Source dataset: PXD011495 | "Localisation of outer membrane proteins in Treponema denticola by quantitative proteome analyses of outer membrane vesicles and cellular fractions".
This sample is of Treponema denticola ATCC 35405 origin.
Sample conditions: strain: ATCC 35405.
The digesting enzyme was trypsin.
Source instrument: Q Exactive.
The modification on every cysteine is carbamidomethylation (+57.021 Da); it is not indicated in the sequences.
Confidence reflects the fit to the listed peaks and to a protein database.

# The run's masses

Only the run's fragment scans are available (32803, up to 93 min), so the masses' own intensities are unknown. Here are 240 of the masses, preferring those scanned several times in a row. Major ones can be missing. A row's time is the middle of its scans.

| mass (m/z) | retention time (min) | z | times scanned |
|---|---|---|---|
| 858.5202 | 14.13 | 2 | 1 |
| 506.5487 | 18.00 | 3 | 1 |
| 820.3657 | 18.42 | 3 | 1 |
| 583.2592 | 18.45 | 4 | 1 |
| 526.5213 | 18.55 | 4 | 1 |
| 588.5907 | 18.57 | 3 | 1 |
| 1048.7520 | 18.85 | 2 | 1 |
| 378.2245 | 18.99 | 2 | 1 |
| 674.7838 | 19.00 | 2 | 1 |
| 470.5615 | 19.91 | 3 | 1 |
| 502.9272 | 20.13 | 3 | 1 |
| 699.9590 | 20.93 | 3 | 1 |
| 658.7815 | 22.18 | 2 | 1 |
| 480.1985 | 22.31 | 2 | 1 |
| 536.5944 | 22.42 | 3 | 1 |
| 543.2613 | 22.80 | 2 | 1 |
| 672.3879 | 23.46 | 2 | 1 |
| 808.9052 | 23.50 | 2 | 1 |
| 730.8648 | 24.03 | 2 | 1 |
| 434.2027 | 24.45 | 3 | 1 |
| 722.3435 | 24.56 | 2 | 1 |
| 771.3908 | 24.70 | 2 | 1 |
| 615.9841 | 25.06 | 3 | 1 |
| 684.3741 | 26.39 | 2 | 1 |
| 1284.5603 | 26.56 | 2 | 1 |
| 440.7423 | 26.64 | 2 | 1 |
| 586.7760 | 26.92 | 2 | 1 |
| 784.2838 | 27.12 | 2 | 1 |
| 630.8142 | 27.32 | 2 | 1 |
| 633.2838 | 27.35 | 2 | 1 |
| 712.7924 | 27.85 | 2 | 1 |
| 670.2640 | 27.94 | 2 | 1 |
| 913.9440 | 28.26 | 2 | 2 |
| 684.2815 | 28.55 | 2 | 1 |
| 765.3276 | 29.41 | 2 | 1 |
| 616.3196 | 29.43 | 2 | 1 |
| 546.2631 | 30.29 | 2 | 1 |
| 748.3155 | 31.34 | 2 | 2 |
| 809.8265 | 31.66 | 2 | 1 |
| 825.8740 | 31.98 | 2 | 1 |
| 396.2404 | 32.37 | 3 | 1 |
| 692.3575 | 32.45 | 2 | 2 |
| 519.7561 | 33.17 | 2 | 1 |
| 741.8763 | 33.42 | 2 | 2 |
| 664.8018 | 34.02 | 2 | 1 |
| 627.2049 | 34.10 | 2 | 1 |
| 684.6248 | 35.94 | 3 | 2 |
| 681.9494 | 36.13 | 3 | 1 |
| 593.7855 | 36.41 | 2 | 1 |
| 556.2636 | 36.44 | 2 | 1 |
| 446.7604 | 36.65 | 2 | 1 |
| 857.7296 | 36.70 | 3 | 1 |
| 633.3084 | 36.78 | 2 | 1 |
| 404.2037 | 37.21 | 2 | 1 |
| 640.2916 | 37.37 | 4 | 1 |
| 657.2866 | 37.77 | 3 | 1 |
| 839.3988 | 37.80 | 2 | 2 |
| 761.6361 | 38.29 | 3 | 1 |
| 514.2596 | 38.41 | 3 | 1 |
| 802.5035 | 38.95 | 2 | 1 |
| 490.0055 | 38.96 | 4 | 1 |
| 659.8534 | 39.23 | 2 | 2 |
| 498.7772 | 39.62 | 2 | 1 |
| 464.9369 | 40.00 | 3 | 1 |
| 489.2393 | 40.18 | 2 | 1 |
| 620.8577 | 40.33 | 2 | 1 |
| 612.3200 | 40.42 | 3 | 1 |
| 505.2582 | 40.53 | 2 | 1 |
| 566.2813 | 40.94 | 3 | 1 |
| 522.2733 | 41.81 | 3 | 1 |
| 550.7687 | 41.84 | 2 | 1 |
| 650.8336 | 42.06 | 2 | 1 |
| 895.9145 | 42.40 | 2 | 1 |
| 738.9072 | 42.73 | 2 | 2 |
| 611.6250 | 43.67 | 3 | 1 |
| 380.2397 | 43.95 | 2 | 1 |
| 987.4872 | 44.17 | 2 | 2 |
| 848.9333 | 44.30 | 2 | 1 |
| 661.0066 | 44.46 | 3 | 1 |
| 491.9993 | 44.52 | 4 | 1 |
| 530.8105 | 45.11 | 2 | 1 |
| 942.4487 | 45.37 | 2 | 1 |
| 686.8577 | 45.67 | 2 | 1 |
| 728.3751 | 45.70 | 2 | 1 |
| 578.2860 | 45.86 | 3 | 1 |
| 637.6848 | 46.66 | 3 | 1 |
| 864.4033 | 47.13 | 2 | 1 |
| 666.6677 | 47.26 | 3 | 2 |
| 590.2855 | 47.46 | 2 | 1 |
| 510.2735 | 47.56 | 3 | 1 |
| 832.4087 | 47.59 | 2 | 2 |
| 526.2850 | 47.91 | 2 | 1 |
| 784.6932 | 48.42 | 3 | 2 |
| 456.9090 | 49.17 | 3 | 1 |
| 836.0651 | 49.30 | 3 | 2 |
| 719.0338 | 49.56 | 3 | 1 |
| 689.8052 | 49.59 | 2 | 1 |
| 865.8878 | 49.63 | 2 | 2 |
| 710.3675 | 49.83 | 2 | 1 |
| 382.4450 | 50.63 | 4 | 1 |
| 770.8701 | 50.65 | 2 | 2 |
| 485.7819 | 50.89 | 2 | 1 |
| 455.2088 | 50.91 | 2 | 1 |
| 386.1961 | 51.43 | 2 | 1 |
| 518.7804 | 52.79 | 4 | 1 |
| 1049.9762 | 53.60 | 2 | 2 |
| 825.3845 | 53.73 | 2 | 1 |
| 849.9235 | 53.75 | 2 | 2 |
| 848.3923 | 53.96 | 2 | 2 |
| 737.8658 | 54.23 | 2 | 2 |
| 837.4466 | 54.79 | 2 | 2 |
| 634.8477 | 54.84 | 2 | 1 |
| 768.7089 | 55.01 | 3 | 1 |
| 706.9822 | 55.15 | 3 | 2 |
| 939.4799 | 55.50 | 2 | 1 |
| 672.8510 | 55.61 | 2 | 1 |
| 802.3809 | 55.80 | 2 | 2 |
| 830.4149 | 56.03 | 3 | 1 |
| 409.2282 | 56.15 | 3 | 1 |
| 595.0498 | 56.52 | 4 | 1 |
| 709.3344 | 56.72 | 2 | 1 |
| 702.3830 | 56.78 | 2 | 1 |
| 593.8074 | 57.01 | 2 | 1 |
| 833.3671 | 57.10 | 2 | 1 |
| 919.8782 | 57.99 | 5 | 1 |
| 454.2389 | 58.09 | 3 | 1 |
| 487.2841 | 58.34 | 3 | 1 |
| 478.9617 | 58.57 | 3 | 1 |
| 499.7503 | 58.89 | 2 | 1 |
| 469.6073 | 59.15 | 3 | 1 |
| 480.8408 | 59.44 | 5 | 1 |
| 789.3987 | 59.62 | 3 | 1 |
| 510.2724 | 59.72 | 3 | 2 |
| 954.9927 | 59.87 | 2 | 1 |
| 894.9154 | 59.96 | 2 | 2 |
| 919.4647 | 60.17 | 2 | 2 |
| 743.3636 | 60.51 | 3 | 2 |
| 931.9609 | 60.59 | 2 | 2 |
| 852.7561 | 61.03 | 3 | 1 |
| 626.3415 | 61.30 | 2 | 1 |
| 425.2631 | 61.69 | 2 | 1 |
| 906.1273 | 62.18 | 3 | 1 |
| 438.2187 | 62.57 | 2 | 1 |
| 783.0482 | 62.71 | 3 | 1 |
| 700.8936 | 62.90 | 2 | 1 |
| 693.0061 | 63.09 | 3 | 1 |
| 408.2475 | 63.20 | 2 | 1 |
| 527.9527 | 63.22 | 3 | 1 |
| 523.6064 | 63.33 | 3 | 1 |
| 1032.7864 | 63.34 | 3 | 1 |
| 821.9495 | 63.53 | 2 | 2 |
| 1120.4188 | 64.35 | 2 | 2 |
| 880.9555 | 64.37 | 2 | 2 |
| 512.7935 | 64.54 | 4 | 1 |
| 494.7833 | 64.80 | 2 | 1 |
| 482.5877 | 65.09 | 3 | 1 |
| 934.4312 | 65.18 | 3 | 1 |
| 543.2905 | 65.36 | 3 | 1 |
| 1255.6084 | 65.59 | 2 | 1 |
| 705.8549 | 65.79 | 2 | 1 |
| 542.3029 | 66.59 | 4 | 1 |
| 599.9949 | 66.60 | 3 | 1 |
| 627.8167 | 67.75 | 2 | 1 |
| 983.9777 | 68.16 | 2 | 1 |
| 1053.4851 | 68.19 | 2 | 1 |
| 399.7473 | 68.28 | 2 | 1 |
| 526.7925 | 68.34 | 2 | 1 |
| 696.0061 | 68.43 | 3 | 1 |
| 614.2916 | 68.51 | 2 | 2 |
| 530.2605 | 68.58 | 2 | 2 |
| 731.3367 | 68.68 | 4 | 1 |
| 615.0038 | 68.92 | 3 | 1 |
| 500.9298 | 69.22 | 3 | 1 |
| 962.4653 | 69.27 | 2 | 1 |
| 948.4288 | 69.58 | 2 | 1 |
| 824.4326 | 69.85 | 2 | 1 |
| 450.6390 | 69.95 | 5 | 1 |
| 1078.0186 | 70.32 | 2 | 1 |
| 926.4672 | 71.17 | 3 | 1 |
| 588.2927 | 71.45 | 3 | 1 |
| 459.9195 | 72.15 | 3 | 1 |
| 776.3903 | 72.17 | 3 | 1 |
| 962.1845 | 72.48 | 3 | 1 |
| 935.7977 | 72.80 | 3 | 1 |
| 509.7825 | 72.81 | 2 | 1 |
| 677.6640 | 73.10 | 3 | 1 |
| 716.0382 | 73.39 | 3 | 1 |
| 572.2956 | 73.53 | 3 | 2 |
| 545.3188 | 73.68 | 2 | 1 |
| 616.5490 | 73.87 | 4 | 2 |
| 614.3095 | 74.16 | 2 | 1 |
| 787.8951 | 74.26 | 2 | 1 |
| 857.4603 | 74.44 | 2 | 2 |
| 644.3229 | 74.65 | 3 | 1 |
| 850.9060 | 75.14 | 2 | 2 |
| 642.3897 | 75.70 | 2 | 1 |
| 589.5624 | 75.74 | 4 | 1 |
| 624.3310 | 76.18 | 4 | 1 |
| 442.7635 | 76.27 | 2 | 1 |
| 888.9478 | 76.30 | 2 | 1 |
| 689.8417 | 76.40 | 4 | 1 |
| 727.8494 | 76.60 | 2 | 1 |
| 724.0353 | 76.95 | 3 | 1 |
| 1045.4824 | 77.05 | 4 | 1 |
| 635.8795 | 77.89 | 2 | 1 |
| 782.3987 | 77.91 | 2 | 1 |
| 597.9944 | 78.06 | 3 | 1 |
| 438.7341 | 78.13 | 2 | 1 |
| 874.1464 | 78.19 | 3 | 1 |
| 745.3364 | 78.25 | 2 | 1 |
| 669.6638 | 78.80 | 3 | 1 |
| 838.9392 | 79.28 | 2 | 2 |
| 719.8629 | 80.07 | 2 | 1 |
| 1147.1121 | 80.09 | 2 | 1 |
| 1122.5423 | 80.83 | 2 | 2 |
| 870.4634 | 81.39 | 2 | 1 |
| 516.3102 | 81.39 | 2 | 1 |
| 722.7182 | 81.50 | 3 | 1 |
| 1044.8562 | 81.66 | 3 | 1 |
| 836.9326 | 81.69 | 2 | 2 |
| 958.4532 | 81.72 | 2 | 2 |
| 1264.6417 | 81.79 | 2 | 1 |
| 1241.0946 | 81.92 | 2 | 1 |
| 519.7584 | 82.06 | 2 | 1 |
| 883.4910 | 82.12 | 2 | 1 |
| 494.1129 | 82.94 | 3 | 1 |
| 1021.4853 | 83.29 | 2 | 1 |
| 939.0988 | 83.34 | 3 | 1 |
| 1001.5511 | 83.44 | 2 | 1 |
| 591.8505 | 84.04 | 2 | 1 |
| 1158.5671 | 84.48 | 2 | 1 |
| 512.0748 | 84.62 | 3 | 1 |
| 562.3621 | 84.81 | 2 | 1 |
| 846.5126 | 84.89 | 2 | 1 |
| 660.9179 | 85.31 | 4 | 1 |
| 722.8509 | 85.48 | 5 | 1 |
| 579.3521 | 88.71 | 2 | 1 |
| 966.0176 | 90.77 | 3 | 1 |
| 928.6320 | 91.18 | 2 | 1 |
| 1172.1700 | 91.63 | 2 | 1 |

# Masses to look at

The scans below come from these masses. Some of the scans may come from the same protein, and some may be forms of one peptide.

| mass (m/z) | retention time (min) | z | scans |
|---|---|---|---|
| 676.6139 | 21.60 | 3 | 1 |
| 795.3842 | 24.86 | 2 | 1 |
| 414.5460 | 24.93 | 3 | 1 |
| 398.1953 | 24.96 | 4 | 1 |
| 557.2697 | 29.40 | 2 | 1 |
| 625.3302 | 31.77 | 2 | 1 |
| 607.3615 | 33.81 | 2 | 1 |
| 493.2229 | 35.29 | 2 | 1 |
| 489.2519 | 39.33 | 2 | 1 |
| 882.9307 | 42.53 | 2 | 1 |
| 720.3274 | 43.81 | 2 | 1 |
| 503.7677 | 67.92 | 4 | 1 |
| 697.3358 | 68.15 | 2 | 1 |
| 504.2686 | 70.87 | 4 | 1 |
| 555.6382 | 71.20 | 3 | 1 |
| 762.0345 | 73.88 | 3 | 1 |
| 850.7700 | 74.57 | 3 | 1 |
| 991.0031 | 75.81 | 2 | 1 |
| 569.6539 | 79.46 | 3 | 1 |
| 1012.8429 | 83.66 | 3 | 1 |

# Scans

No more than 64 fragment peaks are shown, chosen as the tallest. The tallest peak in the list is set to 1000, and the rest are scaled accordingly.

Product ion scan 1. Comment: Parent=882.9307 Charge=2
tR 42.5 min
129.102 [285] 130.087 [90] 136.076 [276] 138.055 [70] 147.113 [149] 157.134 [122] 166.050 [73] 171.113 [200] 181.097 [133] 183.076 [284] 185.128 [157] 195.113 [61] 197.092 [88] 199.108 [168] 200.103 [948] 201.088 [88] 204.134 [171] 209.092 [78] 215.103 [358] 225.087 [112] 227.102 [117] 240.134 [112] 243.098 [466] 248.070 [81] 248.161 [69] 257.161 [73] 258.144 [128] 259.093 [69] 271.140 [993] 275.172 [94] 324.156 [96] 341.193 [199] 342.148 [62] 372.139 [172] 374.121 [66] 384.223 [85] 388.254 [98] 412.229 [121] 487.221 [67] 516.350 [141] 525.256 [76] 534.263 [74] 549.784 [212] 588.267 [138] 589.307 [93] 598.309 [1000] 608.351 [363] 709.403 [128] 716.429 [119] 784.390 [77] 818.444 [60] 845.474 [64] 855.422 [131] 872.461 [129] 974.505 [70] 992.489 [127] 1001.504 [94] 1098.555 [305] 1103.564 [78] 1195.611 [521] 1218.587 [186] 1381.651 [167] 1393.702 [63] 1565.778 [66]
Top candidate: AQALYDEEEAEKLQK (0.90)
Labelled peaks: b3+ at 271.140, b2+ at 200.103, y1-H2O+ at 129.102, b2-NH3+ at 183.076, imm. Y at 136.076, y10+ at 1218.587, y11+ at 1381.651, y1+ at 147.113, y4+ at 516.350, y2-NH3+ at 258.144, y6+ at 716.429, y3+ at 388.254, y2+ at 275.172, y1-NH3+ at 130.087, b4+ at 384.223, y9+ at 1103.564, y2-H2O+ at 257.161, y8+ at 974.505, y13+ at 1565.778, int DEE at 374.121, y7+ at 845.474

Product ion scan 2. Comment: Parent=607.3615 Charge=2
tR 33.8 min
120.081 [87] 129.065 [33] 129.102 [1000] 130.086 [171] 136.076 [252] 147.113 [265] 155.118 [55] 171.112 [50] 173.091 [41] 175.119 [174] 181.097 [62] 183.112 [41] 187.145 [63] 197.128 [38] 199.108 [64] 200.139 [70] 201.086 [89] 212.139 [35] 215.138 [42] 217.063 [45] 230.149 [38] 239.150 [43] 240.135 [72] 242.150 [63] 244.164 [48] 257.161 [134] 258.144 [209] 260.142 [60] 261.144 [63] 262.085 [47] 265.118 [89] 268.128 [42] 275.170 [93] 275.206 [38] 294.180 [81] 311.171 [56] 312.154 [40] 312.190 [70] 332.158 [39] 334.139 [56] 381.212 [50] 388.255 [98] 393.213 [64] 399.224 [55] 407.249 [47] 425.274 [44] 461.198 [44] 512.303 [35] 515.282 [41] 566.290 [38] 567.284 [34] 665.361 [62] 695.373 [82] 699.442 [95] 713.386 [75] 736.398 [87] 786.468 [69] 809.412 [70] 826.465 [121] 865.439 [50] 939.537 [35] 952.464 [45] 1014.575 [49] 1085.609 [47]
Top candidate: KAEVSPTIIQK (0.99)
Labelled peaks: y1-H2O+ at 129.102, y1+ at 147.113, b5++ at 258.144, y1-NH3+ at 130.086, y2-H2O+ at 257.161, b8+ at 826.465, y3+ at 388.255, y6+ at 699.442, y2+ at 275.170, b7-H2O+ at 695.373, int PTI-H2O at 294.180, b7+ at 713.386, b2+ at 200.139, int PTI at 312.190, y7+ at 786.468, b3-H2O+ at 311.171, int SPTI at 399.224, y9+ at 1014.575, y10+ at 1085.609, int PTII at 425.274, b5+ at 515.282, b2-NH3+ at 183.112, b3-NH3+ at 312.154, b9+ at 939.537

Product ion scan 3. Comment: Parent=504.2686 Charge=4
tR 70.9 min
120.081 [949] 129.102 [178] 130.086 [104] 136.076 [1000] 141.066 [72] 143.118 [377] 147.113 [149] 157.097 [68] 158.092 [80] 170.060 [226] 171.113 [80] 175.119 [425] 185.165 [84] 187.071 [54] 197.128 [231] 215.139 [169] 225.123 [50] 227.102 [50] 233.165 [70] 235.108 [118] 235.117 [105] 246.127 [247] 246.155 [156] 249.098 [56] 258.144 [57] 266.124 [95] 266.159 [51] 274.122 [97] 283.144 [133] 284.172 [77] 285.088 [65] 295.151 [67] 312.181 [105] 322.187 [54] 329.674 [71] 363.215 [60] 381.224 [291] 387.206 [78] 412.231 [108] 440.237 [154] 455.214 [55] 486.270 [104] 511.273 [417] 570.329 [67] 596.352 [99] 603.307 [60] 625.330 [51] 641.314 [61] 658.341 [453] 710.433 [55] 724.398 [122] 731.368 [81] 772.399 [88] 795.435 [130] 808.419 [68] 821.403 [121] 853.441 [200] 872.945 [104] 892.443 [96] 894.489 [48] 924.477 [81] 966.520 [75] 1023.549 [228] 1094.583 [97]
Top candidate: VGIELRPEIDAYFAQHR (0.99)
Labelled peaks: imm. Y at 136.076, imm. F at 120.081, y5+ at 658.341, y1+ at 175.119, y4+ at 511.273, int GI-CO at 143.118, a2+ at 129.102, y3+ at 440.237, y6+ at 821.403, int AY at 235.108, y2+ at 312.181, y14++ at 872.945, y7+ at 892.443, int QH at 266.124, int GI at 171.113, y1-NH3+ at 158.092, y5++ at 329.674, b2+ at 157.097, y13++ at 808.419, y2-NH3+ at 295.151, y5-NH3+ at 641.314, int PEID at 455.214, int DA at 187.071, int PE at 227.102

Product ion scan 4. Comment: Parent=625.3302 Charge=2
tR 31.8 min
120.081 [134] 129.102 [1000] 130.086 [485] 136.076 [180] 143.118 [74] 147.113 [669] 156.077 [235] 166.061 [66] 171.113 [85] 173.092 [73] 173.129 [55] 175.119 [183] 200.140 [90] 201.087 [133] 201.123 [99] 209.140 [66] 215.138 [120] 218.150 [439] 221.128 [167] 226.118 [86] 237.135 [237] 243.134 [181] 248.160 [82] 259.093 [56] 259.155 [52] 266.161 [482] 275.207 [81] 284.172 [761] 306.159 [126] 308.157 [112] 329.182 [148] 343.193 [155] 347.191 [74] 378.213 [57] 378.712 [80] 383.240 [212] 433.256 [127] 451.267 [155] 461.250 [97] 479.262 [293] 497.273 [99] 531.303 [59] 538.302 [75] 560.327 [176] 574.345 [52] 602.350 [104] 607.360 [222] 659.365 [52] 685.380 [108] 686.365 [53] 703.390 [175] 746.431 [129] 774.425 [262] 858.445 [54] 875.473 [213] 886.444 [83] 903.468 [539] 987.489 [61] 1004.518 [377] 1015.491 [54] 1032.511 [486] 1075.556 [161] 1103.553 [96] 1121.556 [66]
Top candidate: RFINATAEEAK (0.99)
Labelled peaks: y1-H2O+ at 129.102, y1+ at 147.113, b8+ at 903.468, b9+ at 1032.511, y1-NH3+ at 130.086, y2+ at 218.150, a9+ at 1004.518, b7+ at 774.425, a8+ at 875.473, b6+ at 703.390, a10+ at 1075.556, b6-H2O++ at 343.193, y3-H2O+ at 329.182, imm. F at 120.081, a7+ at 746.431, b6-H2O+ at 685.380, y2-NH3+ at 201.123, b10+ at 1103.553, y2-H2O+ at 200.140, b8-NH3+ at 886.444, b7-H2O++ at 378.712, y3+ at 347.191, b4+ at 531.303, b9-NH3+ at 1015.491, b6-NH3+ at 686.365

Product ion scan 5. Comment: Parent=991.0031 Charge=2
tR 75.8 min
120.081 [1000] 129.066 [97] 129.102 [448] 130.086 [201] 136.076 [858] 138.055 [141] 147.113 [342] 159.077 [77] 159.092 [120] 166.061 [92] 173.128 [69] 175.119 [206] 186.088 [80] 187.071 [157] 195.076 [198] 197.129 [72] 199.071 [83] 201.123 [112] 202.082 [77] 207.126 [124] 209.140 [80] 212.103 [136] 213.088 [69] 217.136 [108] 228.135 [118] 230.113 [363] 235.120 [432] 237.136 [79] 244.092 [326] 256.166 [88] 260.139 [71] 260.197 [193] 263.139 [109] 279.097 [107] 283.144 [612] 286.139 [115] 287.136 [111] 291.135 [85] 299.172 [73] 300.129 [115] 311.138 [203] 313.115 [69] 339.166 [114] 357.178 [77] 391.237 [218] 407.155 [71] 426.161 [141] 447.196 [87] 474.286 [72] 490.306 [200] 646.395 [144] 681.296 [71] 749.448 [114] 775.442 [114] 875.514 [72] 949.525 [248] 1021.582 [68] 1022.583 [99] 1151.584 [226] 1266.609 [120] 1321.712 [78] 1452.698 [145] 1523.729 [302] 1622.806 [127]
Top candidate: TQGGESVNNAFVEGVVMIK isolated at M+2 (0.98)
Labelled peaks: imm. F at 120.081, y1-H2O+ at 129.102, b2+ at 230.113, y1+ at 147.113, int GGE at 244.092, y3+ at 391.237, y1-NH3+ at 130.086, y4+ at 490.306, y2+ at 260.197, y6+ at 646.395, b2-H2O+ at 212.103, int NNA at 300.129, int VEG at 286.139, y7+ at 775.442, b3+ at 287.136, y9+ isotope at 1022.583, int GVV at 256.166, int NNAF at 447.196, b2-NH3+ at 213.088, y9+ at 1021.582

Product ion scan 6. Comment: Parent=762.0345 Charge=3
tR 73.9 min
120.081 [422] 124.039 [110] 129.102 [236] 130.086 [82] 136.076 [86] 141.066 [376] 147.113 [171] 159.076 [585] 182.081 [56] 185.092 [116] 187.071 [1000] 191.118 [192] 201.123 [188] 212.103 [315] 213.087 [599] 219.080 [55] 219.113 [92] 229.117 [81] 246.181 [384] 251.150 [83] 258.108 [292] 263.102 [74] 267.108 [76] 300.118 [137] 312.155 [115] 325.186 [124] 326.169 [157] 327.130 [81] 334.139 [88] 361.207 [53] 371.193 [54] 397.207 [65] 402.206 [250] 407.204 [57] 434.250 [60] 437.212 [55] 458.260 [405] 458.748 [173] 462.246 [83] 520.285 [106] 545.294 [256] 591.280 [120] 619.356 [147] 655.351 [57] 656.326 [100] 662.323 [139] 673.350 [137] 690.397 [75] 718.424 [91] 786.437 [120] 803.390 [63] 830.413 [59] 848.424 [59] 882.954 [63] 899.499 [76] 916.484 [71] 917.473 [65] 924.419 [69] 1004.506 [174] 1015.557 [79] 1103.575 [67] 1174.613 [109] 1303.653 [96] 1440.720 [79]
Top candidate: GEAFDPNLHEAVSMIQSPDVK (0.99)
Labelled peaks: b2+ at 187.071, int DP at 213.087, a2+ at 159.076, imm. F at 120.081, y4+ at 458.260, y2+ at 246.181, int PN at 212.103, b3+ at 258.108, y5+ at 545.294, y1-H2O+ at 129.102, int AF-CO at 191.118, y9+ at 1004.506, y1+ at 147.113, int PNLHEA at 662.323, int SPD at 300.118, y6+ at 673.350, int PNL at 325.186, y7+ at 786.437, int SP at 185.092, int PDV at 312.155, y11+ at 1174.613, y6-NH3+ at 656.326, y12+ at 1303.653, int AF at 219.113, int AFD at 334.139, int PNLH at 462.246, int LH at 251.150, y1-NH3+ at 130.086, int DPN at 327.130, y13+ at 1440.720, int HE at 267.108, int FD at 263.102, y10+ at 1103.575, y8+ at 917.473, y16++ at 882.954, int HEAV at 437.212, int SM at 219.080, y3+ at 361.207

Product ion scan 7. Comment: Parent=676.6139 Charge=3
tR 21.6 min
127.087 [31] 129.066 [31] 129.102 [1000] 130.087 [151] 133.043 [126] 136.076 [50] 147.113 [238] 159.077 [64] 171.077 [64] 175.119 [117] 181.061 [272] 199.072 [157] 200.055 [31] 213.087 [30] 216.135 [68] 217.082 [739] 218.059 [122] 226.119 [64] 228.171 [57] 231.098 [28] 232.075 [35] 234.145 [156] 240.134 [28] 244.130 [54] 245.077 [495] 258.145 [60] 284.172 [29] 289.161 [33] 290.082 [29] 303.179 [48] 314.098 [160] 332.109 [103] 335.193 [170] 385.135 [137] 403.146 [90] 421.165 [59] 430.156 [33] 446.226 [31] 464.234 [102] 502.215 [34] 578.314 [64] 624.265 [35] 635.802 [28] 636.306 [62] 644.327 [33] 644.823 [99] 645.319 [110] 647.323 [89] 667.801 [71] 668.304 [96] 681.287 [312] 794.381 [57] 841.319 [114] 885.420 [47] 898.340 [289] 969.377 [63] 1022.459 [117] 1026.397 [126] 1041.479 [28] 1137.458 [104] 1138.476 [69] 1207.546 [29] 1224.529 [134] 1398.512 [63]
Top candidate: DESAVKDEQGAGCGCETSK (0.99)
Labelled peaks: y1-H2O+ at 129.102, a2+ at 217.082, b2+ at 245.077, y6+ at 681.287, y8+ at 898.340, y1+ at 147.113, y3+ at 335.193, b3-H2O+ at 314.098, y2+ at 234.145, y1-NH3+ at 130.087, b4-H2O+ at 385.135, imm. C(cam) at 133.043, y10+ at 1026.397, int GC at 218.059, y7+ at 841.319, b3+ at 332.109, y4+ at 464.234, b4+ at 403.146, y2-H2O+ at 216.135, int SA at 159.077, y9+ at 969.377, int SAV at 258.145, y7++ at 421.165, int VK at 228.171, int KD at 244.130, y5+ at 624.265, b5+ at 502.215, int DEQG at 430.156, y4-H2O+ at 446.226, int GA at 129.066, int ET-H2O at 213.087, int CE at 290.082, int ET at 231.098, int SAV-H2O at 240.134

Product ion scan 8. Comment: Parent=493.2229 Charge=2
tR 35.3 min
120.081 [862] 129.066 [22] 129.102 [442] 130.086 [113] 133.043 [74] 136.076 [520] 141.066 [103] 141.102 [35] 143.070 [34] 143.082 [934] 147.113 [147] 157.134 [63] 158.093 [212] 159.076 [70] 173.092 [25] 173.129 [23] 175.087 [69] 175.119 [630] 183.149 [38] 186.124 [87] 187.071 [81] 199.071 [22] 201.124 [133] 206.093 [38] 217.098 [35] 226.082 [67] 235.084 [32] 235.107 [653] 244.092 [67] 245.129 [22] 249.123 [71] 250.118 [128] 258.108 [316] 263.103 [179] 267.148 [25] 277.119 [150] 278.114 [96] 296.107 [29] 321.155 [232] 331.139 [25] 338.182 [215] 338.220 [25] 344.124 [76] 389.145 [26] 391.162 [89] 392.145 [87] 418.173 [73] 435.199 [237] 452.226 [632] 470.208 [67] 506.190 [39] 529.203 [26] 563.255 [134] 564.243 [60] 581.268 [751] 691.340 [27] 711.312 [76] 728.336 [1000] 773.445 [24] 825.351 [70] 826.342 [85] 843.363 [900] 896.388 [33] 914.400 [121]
Top candidate: AADFENYR (0.99)
Labelled peaks: y5+ at 728.336, b2+ at 143.082, y6+ at 843.363, imm. F at 120.081, y4+ at 581.268, int DF-CO at 235.107, y3+ at 452.226, y1+ at 175.119, imm. Y at 136.076, b3+ at 258.108, y3-NH3+ at 435.199, y2-NH3+ at 321.155, y2+ at 338.182, y1-NH3+ at 158.093, int DF at 263.103, int FE at 277.119, y4-H2O+ at 563.255, int NY-CO at 250.118, y7+ at 914.400, int NY at 278.114, int FEN at 391.162, int DFE at 392.145, y6-NH3+ at 826.342, int AD at 187.071, y5-NH3+ at 711.312, int FE-CO at 249.123, int AD-CO at 159.076, y6-H2O+ at 825.351, int EN-H2O at 226.082, int EN at 244.092, y4-NH3+ at 564.243, int DFEN at 506.190, y7-H2O+ at 896.388

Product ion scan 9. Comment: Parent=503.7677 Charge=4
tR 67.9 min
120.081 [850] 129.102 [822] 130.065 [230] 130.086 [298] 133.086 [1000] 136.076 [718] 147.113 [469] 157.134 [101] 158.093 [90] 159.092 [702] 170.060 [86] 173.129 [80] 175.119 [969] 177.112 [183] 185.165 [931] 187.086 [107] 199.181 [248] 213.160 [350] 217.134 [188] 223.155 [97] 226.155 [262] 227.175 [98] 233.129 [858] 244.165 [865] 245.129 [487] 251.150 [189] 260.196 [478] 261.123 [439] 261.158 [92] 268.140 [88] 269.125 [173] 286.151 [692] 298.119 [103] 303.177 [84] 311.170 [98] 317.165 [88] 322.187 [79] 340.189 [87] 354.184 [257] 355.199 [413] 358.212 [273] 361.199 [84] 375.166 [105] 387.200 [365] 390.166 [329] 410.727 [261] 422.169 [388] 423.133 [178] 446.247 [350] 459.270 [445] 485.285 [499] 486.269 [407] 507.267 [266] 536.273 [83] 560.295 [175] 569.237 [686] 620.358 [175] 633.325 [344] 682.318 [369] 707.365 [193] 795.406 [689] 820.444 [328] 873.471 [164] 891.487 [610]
Top candidate: AHIHTFLAIPYNPYEPK isolated at M+1 (0.99)
Labelled peaks: y2+ at 244.165, imm. F at 120.081, y1-H2O+ at 129.102, imm. Y at 136.076, b8+ at 891.487, y1+ at 147.113, y3-H2O+ at 355.199, b8++ at 446.247, y5+ at 633.325, int PYE at 390.166, b7+ at 820.444, y1-NH3+ at 130.086, y2-H2O+ at 226.155, b7++ at 410.727, b6++ at 354.184, b6+ at 707.365, b5+ at 560.295, b8-H2O+ at 873.471, int PYN at 375.166, y5++ at 317.165, y4+ at 536.273, b3+ at 322.187

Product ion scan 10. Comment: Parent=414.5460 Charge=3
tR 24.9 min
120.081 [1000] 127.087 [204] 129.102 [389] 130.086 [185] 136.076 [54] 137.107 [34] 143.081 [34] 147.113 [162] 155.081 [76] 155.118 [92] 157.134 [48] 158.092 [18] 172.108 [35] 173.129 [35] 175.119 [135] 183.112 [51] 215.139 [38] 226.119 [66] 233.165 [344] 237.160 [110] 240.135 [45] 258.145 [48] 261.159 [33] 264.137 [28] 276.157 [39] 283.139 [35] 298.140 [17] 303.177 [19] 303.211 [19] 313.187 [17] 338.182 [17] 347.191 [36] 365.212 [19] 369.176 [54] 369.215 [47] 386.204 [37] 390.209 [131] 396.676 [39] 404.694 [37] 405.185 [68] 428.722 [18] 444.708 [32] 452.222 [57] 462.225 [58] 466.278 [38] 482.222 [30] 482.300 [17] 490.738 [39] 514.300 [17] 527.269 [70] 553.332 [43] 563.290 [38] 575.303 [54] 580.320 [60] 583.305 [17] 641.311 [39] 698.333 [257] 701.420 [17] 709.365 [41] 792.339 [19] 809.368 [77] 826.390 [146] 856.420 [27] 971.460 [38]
Top candidate: KAADFENYRK (0.98)
Labelled peaks: imm. F at 120.081, y1-H2O+ at 129.102, b3-H2O++ at 127.087, y1-NH3+ at 130.086, y1+ at 147.113, y4+ at 580.320, imm. Y at 136.076, b4-NH3+ at 369.176, b2-NH3+ at 183.112, y5+ at 709.365, y7+ at 971.460, y3+ at 466.278, y4-NH3+ at 563.290, b4+ at 386.204, y2+ at 303.211, y6++ at 428.722
Another precursor seems to contribute: FIGPQGNHSQR, 3+, precursor 414.21. Ions: y1+ at 175.119, b2+ at 261.159, y2+ at 303.177, y3+ at 390.209, y4+ at 527.269, y5+ at 641.311, y6+ at 698.333, y7+ at 826.390

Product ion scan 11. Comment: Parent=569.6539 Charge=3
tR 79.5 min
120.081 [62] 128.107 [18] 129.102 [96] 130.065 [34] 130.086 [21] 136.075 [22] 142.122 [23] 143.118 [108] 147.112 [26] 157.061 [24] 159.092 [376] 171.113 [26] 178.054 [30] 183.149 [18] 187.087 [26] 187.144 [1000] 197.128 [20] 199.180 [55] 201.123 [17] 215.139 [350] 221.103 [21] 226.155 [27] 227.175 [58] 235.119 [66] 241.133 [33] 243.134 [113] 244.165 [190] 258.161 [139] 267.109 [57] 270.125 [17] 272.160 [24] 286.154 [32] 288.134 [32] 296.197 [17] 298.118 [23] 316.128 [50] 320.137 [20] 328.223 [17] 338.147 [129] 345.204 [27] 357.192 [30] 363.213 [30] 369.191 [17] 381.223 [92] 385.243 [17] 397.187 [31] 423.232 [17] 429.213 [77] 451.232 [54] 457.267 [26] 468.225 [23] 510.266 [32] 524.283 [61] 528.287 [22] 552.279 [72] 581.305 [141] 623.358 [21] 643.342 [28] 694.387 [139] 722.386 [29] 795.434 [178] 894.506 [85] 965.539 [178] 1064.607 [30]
Top candidate: TLLEWVAVTLAEHPK (0.99)
Labelled peaks: a2+ at 187.144, imm. W at 159.092, b2+ at 215.139, y2+ at 244.165, y7+ at 795.434, y9+ at 965.539, y5+ at 581.305, int WV-CO at 258.161, y6+ at 694.387, int AEH at 338.147, int LE at 243.134, int VA-CO at 143.118, y1-H2O+ at 129.102, y3+ at 381.223, y8+ at 894.506, int LEW at 429.213, int HP at 235.119, int LL at 227.175, int EH at 267.109, int LL-CO at 199.180, int LAEH at 451.232, int EW at 316.128, int WV at 286.154, int EW-CO at 288.134, y4+ at 510.266, int WVA at 357.192, y3-H2O+ at 363.213, y10+ at 1064.607, b5+ at 643.342, y2-H2O+ at 226.155, y1+ at 147.112, b4+ at 457.267, int VA at 171.113, int AVT at 272.160, int EW-H2O at 298.118, y1-NH3+ at 130.086, b2-H2O+ at 197.128, int AEH-H2O at 320.137, int VT at 201.123, b3+ at 328.223, int AVTL at 385.243

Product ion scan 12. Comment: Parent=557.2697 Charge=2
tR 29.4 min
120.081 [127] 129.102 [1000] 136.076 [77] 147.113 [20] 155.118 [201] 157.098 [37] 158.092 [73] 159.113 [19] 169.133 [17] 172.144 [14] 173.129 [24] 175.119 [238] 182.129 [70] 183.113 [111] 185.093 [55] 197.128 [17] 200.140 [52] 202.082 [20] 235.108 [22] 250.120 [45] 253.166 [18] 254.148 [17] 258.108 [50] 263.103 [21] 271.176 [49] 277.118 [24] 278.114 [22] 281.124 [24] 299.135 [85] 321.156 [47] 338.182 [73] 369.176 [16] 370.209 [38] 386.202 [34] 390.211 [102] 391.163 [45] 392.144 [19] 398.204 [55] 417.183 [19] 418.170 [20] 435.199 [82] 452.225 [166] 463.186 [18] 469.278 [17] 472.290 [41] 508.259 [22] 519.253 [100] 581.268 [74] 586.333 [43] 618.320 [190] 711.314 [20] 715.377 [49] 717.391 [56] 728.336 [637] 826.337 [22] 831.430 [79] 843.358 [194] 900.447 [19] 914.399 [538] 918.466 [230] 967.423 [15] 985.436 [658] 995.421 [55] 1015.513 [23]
Relative to scan 10, this peptide measures about 128.09 Da lighter. Shared peaks include that scan's b4+. Shifted by that mass: that scan's y2+ to 175.119 (y1+ here), y3+ to 338.182 (y2+ here), y4+ to 452.225 (y3+ here), y5+ to 581.268 (y4+ here), y7+ to 843.358 (y6+ here).
Top candidate: KAADFENYR (0.99)
Labelled peaks: y8+ at 985.436, y5+ at 728.336, y7+ at 914.399, y1+ at 175.119, y6+ at 843.358, y3+ at 452.225, imm. F at 120.081, b2-NH3+ at 183.113, y3-NH3+ at 435.199, imm. Y at 136.076, y4+ at 581.268, y1-NH3+ at 158.092, y2+ at 338.182, b2-H2O+ at 182.129, b4-NH3++ at 185.093, b2+ at 200.140, int AAD at 258.108, b3+ at 271.176, y2-NH3+ at 321.156, int NY-CO at 250.120, int FEN at 391.163, b4+ at 386.202, int FE at 277.118, int DF-CO at 235.108, y6-NH3+ at 826.337, int NY at 278.114, int DF at 263.103, y5-NH3+ at 711.314, int DFE at 392.144, b3-H2O+ at 253.166, b3-NH3+ at 254.148, b4-NH3+ at 369.176, y8-H2O+ at 967.423, a2+ at 172.144
Another precursor seems to contribute: VPSNVVEGSAR, 2+, precursor 557.80. Ions: b2+ at 197.128, y4+ at 390.211, b4+ at 398.204, y5+ at 519.253, y6+ at 618.320, y7+ at 717.391, y8+ at 831.430, y9+ at 918.466, y10+ at 1015.513

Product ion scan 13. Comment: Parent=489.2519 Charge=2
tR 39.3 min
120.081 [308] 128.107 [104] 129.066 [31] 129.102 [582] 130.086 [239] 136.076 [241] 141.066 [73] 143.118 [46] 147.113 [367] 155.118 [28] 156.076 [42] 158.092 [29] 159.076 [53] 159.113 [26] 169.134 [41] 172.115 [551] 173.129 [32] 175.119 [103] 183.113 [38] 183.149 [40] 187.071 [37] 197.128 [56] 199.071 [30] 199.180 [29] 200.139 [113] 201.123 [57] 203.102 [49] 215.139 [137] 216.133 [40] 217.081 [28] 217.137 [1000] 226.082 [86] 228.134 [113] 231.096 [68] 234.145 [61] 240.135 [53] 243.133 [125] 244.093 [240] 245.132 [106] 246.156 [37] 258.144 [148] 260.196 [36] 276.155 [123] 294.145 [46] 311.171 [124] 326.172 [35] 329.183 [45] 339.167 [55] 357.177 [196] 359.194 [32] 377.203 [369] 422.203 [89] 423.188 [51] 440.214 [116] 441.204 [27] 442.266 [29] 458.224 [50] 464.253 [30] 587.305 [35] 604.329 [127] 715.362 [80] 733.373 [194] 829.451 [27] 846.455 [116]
Top candidate: MLENITEK (0.99)
Labelled peaks: a2+ at 217.137, y1-H2O+ at 129.102, y3+ at 377.203, y1+ at 147.113, y1-NH3+ at 130.086, int LEN at 357.177, y6+ at 733.373, y2-H2O+ at 258.144, y5+ at 604.329, int NIT-H2O at 311.171, y2+ at 276.155, y7+ at 846.455, b2+ at 245.132, y6-H2O+ at 715.362, int LEN-H2O at 339.167, int ENIT at 458.224, int NIT at 329.183, y5-NH3+ at 587.305, y3-H2O+ at 359.194

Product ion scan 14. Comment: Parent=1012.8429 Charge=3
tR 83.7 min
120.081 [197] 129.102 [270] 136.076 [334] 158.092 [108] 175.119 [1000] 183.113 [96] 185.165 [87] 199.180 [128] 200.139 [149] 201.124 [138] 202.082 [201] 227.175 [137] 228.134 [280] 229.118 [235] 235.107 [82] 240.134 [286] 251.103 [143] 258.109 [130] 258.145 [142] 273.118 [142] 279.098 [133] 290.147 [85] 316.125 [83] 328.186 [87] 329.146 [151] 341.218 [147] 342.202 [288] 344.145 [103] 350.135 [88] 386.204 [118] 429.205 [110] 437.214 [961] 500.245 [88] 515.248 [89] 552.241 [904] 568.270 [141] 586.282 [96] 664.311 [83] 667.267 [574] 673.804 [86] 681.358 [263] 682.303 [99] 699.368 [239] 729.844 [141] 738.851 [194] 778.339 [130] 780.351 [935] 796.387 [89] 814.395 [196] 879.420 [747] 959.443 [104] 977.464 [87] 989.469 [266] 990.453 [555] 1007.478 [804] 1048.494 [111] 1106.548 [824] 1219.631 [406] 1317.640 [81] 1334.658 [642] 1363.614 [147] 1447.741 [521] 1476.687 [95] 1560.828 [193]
Top candidate: EKQEAIDYANSNLLLDLVQVLDDFDR (0.99)
Labelled peaks: y1+ at 175.119, y3+ at 437.214, y6+ at 780.351, y4+ at 552.241, y9+ at 1106.548, y8+ at 1007.478, y7+ at 879.420, y11+ at 1334.658, y5+ at 667.267, y8-NH3+ at 990.453, y12+ at 1447.741, y10+ at 1219.631, imm. Y at 136.076, int LLD at 342.202, b2-H2O+ at 240.134, int NL at 228.134, y8-H2O+ at 989.469, b6-H2O+ at 681.358, b6+ at 699.368, int ID at 229.118, int NS at 202.082, imm. F at 120.081, b7+ at 814.395, b13++ at 738.851, y13+ at 1560.828, int QEA at 329.146, int NL-CO at 200.139, b12+ at 1363.614, int NLL at 341.218, int DY-CO at 251.103, b2+ at 258.145, y2-NH3+ at 273.118, b5-H2O+ at 568.270, b13-H2O++ at 729.844, int ID-CO at 201.124, int LL at 227.175, int DY at 279.098, int QE at 258.109, int LL-CO at 199.180, b3+ at 386.204, b9+ at 1048.494, y1-NH3+ at 158.092, b8-H2O+ at 959.443, int LDD at 344.145, b12++ at 682.303, b5+ at 586.282, b13+ at 1476.687, b4+ at 515.248, b7-H2O+ at 796.387, int DYA at 350.135, b8+ at 977.464, int DLV at 328.186, y2+ at 290.147, int NSN at 316.125, int YA at 235.107, y11-NH3+ at 1317.640

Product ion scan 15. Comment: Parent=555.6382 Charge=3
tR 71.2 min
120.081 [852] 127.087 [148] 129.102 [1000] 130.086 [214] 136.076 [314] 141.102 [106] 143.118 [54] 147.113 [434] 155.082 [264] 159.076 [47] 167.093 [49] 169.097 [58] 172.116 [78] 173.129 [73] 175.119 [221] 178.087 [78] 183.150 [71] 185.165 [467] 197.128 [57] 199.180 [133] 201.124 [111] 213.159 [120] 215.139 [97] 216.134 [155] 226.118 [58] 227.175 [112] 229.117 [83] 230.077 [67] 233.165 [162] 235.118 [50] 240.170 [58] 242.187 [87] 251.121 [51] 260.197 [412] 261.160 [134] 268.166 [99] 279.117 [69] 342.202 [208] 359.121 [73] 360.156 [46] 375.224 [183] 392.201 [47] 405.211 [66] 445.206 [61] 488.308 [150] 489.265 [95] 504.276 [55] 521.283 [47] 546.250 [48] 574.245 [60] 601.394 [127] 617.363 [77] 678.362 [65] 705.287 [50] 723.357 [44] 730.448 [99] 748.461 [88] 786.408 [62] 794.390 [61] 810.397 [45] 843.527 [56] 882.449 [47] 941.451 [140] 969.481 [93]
Top candidate: LVSKNDEMFLIDIK (0.99)
Labelled peaks: y1-H2O+ at 129.102, imm. F at 120.081, a2+ at 185.165, y1+ at 147.113, y2+ at 260.197, y1-NH3+ at 130.086, int LID at 342.202, y3+ at 375.224, y4+ at 488.308, y5+ at 601.394, b2+ at 213.159, y6-H2O+ at 730.448, y6+ at 748.461, y2-H2O+ at 242.187, int NDE at 359.121, int SKND at 445.206, int MFL at 392.201

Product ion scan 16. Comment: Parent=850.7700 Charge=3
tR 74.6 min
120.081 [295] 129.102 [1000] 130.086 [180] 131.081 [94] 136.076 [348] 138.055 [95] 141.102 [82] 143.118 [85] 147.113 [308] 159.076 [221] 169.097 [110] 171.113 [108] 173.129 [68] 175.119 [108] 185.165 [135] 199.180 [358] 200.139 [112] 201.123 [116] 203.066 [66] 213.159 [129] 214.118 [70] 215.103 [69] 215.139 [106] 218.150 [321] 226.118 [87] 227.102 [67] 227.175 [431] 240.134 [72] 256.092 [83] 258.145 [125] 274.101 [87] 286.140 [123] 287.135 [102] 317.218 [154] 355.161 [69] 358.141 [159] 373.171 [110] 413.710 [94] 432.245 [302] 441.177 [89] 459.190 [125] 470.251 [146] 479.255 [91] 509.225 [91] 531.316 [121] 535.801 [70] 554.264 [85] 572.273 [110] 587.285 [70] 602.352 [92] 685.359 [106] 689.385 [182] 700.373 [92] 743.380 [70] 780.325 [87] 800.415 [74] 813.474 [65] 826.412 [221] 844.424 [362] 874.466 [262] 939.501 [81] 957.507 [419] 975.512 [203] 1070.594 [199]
Top candidate: SAVKPMETILVADSMTGQSAVDVAK isolated at M+2 (0.99)
Labelled peaks: y1-H2O+ at 129.102, int IL at 227.175, b9+ at 957.507, b8+ at 844.424, int IL-CO at 199.180, y2+ at 218.150, y1+ at 147.113, y4+ at 432.245, y9+ at 874.466, b8-H2O+ at 826.412, b2+ at 159.076, y10+ at 975.512, b10+ at 1070.594, y7+ at 689.385, y1-NH3+ at 130.086, int PME at 358.141, y3+ at 317.218, b9-H2O++ at 470.251, int LV-CO at 185.165, int LV at 213.159, b3+ at 258.145, int PMET at 459.190, int VAD at 286.140, y5+ at 531.316, y2-NH3+ at 201.123, y2-H2O+ at 200.139, int PMETI at 572.273, int VADS at 373.171, int AV at 171.113, int TI at 215.139, int PMETIL at 685.359, int TGQ at 287.135, b8-H2O++ at 413.710, a2+ at 131.081, y6+ at 602.352, b9++ at 479.255, int AV-CO at 143.118, b9-H2O+ at 939.501, y8-NH3+ at 800.415, b3-H2O+ at 240.134, b10++ at 535.801, b7+ at 743.380, int VD at 215.103, int DS at 203.066

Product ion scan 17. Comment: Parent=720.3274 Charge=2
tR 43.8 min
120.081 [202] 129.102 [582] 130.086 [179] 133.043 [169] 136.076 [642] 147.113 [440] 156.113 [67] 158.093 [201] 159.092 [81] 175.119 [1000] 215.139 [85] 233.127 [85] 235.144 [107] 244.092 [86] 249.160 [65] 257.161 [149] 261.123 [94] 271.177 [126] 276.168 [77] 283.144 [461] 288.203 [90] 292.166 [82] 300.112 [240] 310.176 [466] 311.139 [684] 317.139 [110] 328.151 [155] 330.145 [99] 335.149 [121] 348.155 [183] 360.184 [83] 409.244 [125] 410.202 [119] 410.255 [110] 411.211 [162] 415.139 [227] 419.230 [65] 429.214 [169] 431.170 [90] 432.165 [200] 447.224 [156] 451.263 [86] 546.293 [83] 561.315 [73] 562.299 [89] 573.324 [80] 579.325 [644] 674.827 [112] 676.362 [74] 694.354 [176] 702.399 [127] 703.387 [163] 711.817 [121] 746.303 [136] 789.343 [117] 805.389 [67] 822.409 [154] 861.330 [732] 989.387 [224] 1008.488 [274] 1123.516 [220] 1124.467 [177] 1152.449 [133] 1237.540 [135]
Top candidate: CRDWQDQYLR (0.99)
Labelled peaks: y1+ at 175.119, b6+ at 861.330, y4+ at 579.325, imm. Y at 136.076, y7+ at 1008.488, b2-NH3+ at 300.112, b3-NH3+ at 415.139, b7+ at 989.387, y8+ at 1123.516, y1-NH3+ at 158.093, b3+ at 432.165, y5+ at 694.354, a1+ at 133.043, y6+ at 822.409, b5+ at 746.303, b8+ at 1152.449, y2-NH3+ at 271.177, prec-NH3++ at 711.817, b2+ at 317.139, b6++ at 431.170, y2+ at 288.203, y4-NH3+ at 562.299, y3+ at 451.263, int QD at 244.092, imm. W at 159.092, y4-H2O+ at 561.315, y6-NH3+ at 805.389

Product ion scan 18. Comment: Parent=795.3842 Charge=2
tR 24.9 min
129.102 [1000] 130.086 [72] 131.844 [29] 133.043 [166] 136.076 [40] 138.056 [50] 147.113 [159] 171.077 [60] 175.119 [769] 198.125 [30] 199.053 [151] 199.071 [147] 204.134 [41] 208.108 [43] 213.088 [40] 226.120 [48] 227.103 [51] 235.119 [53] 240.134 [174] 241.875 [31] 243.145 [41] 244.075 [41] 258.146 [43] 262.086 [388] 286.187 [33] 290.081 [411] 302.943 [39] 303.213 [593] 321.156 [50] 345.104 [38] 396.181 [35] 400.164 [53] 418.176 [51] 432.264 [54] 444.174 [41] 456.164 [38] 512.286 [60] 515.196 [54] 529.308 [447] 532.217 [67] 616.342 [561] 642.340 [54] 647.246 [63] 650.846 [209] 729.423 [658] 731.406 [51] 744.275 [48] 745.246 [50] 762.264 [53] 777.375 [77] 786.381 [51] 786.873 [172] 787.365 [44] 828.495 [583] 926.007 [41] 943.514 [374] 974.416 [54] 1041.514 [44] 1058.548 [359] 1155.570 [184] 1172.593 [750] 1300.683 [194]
Top candidate: CEKNDDVLSPEKR (0.99)
Labelled peaks: y1+ at 175.119, y10+ at 1172.593, y6+ at 729.423, y2+ at 303.213, y7+ at 828.495, y5+ at 616.342, y4+ at 529.308, b2+ at 290.081, a2+ at 262.086, y8+ at 943.514, y9+ at 1058.548, y11++ at 650.846, y11+ at 1300.683, y10-NH3+ at 1155.570, int EK-H2O at 240.134, prec-NH3++ at 786.873, a1+ at 133.043, b4+ at 532.217, b5+ at 647.246, y4-NH3+ at 512.286, b8+ at 974.416, y11-NH3++ at 642.340, b4-NH3+ at 515.196, b3-H2O+ at 400.164, b6+ at 762.264, prec-H2O++ at 786.381, int PE at 227.103, b3+ at 418.176, b6-NH3+ at 745.246, y9-NH3+ at 1041.514, int EK at 258.146, int KN at 243.145, int NDDV at 444.174, int NDD at 345.104, y2-NH3+ at 286.187

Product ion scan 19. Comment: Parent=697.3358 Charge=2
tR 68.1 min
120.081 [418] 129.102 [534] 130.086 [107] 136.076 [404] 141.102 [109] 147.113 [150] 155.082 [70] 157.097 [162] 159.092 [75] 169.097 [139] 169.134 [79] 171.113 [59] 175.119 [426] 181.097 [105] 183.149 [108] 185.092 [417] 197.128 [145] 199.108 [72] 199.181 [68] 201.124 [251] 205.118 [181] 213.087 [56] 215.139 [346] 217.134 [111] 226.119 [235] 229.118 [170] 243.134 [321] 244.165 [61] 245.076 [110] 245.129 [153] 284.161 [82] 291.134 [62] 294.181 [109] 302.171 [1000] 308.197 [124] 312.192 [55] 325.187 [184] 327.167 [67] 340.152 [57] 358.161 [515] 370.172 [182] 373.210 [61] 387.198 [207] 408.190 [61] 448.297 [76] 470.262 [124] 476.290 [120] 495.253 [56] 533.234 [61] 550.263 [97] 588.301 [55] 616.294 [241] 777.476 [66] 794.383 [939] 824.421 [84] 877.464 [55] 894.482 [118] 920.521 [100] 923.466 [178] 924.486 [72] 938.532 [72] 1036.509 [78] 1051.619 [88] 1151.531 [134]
Top candidate: LEDLEPFYPDR (0.99)
Labelled peaks: y6+ at 794.383, b3+ at 358.161, y1+ at 175.119, imm. F at 120.081, imm. Y at 136.076, a2+ at 215.139, b2+ at 243.134, y3+ at 387.198, y3-NH3+ at 370.172, y9+ at 1151.531, y4+ at 550.263, y8+ at 1036.509, int PFY at 408.190, y4-NH3+ at 533.234, b3-H2O+ at 340.152

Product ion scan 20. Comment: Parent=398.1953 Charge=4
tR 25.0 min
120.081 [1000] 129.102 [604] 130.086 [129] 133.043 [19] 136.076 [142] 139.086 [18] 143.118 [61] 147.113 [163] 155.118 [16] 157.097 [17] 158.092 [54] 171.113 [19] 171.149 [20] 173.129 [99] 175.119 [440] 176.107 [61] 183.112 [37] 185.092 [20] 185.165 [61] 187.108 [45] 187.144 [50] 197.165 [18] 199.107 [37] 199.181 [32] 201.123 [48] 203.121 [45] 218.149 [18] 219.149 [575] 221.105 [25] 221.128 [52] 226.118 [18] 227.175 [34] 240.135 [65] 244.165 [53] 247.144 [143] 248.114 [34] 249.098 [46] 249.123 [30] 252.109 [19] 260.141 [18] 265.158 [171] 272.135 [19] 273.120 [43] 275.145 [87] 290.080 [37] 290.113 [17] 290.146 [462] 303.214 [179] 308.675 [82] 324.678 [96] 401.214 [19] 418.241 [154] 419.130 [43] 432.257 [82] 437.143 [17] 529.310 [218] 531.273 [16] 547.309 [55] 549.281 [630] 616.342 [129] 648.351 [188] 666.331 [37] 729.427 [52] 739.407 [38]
Same neutral mass as scan 18, in a different charge state and at about the same time. The peaks in common include that scan's b2+, y1+, y2+, y4+, y5+ and y6+.
Top candidate: CEKNDDVLSPEKR (0.99)
Labelled peaks: y1+ at 175.119, y4+ at 529.310, y2+ at 303.214, y4++ at 265.158, y5+ at 616.342, y5++ at 308.675, y3+ at 432.257, y1-NH3+ at 158.092, y6+ at 729.427, b2+ at 290.080, a1+ at 133.043

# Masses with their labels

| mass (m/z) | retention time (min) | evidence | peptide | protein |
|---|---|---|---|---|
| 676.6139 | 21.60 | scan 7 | DESAVKDEQGAGCGCETSK | grpE |
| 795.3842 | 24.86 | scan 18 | CEKNDDVLSPEKR | grpE |
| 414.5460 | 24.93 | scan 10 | KAADFENYRK | grpE |
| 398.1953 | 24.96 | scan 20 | CEKNDDVLSPEKR | grpE |
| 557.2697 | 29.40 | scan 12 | KAADFENYR | grpE |
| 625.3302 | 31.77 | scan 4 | RFINATAEEAK | ffh |
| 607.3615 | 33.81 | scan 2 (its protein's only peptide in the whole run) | KAEVSPTIIQK | HTH cro/C1-type domain-containing protein (Q73LQ0) (rests on one peptide) |
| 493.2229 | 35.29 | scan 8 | AADFENYR | grpE |
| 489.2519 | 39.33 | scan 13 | MLENITEK | ffh |
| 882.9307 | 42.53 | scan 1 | AQALYDEEEAEKLQK | ffh |
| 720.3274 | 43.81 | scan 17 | CRDWQDQYLR | grpE |
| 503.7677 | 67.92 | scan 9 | AHIHTFLAIPYNPYEPK isolated at M+1 | tdeIIIR |
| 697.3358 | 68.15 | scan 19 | LEDLEPFYPDR | ffh |
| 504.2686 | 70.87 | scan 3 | VGIELRPEIDAYFAQHR | tdeIIIR |
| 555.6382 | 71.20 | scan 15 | LVSKNDEMFLIDIK | tdeIIIR |
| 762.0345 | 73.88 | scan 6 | GEAFDPNLHEAVSMIQSPDVK | grpE |
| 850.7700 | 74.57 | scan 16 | SAVKPMETILVADSMTGQSAVDVAK isolated at M+2 | ffh |
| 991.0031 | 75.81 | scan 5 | TQGGESVNNAFVEGVVMIK isolated at M+2 | grpE |
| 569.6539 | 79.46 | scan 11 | TLLEWVAVTLAEHPK | tdeIIIR |
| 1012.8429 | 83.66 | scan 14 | EKQEAIDYANSNLLLDLVQVLDDFDR | grpE |

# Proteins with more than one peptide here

- Scans 1, 4, 13, 16 and 19: 5 peptides of Signal recognition particle protein (ffh, Q73KX8). These scans cover residues 1-8, 50-60, 209-233, 278-288 and 306-320 of its 443 residues.
- Scans 3, 9, 11 and 15: 4 peptides of type II site-specific deoxyribonuclease (tdeIIIR, Q73P88). These scans cover residues 140-153, 168-199 and 242-258 of its 258 residues.
- Scans 5, 6, 7, 8, 10, 12, 14, 17, 18 and 20: 9 peptides of Protein GrpE (grpE, Q73Q17). These scans cover residues 27-45, 63-75, 83-102, 107-132, 139-157 and 177-197 of its 247 residues.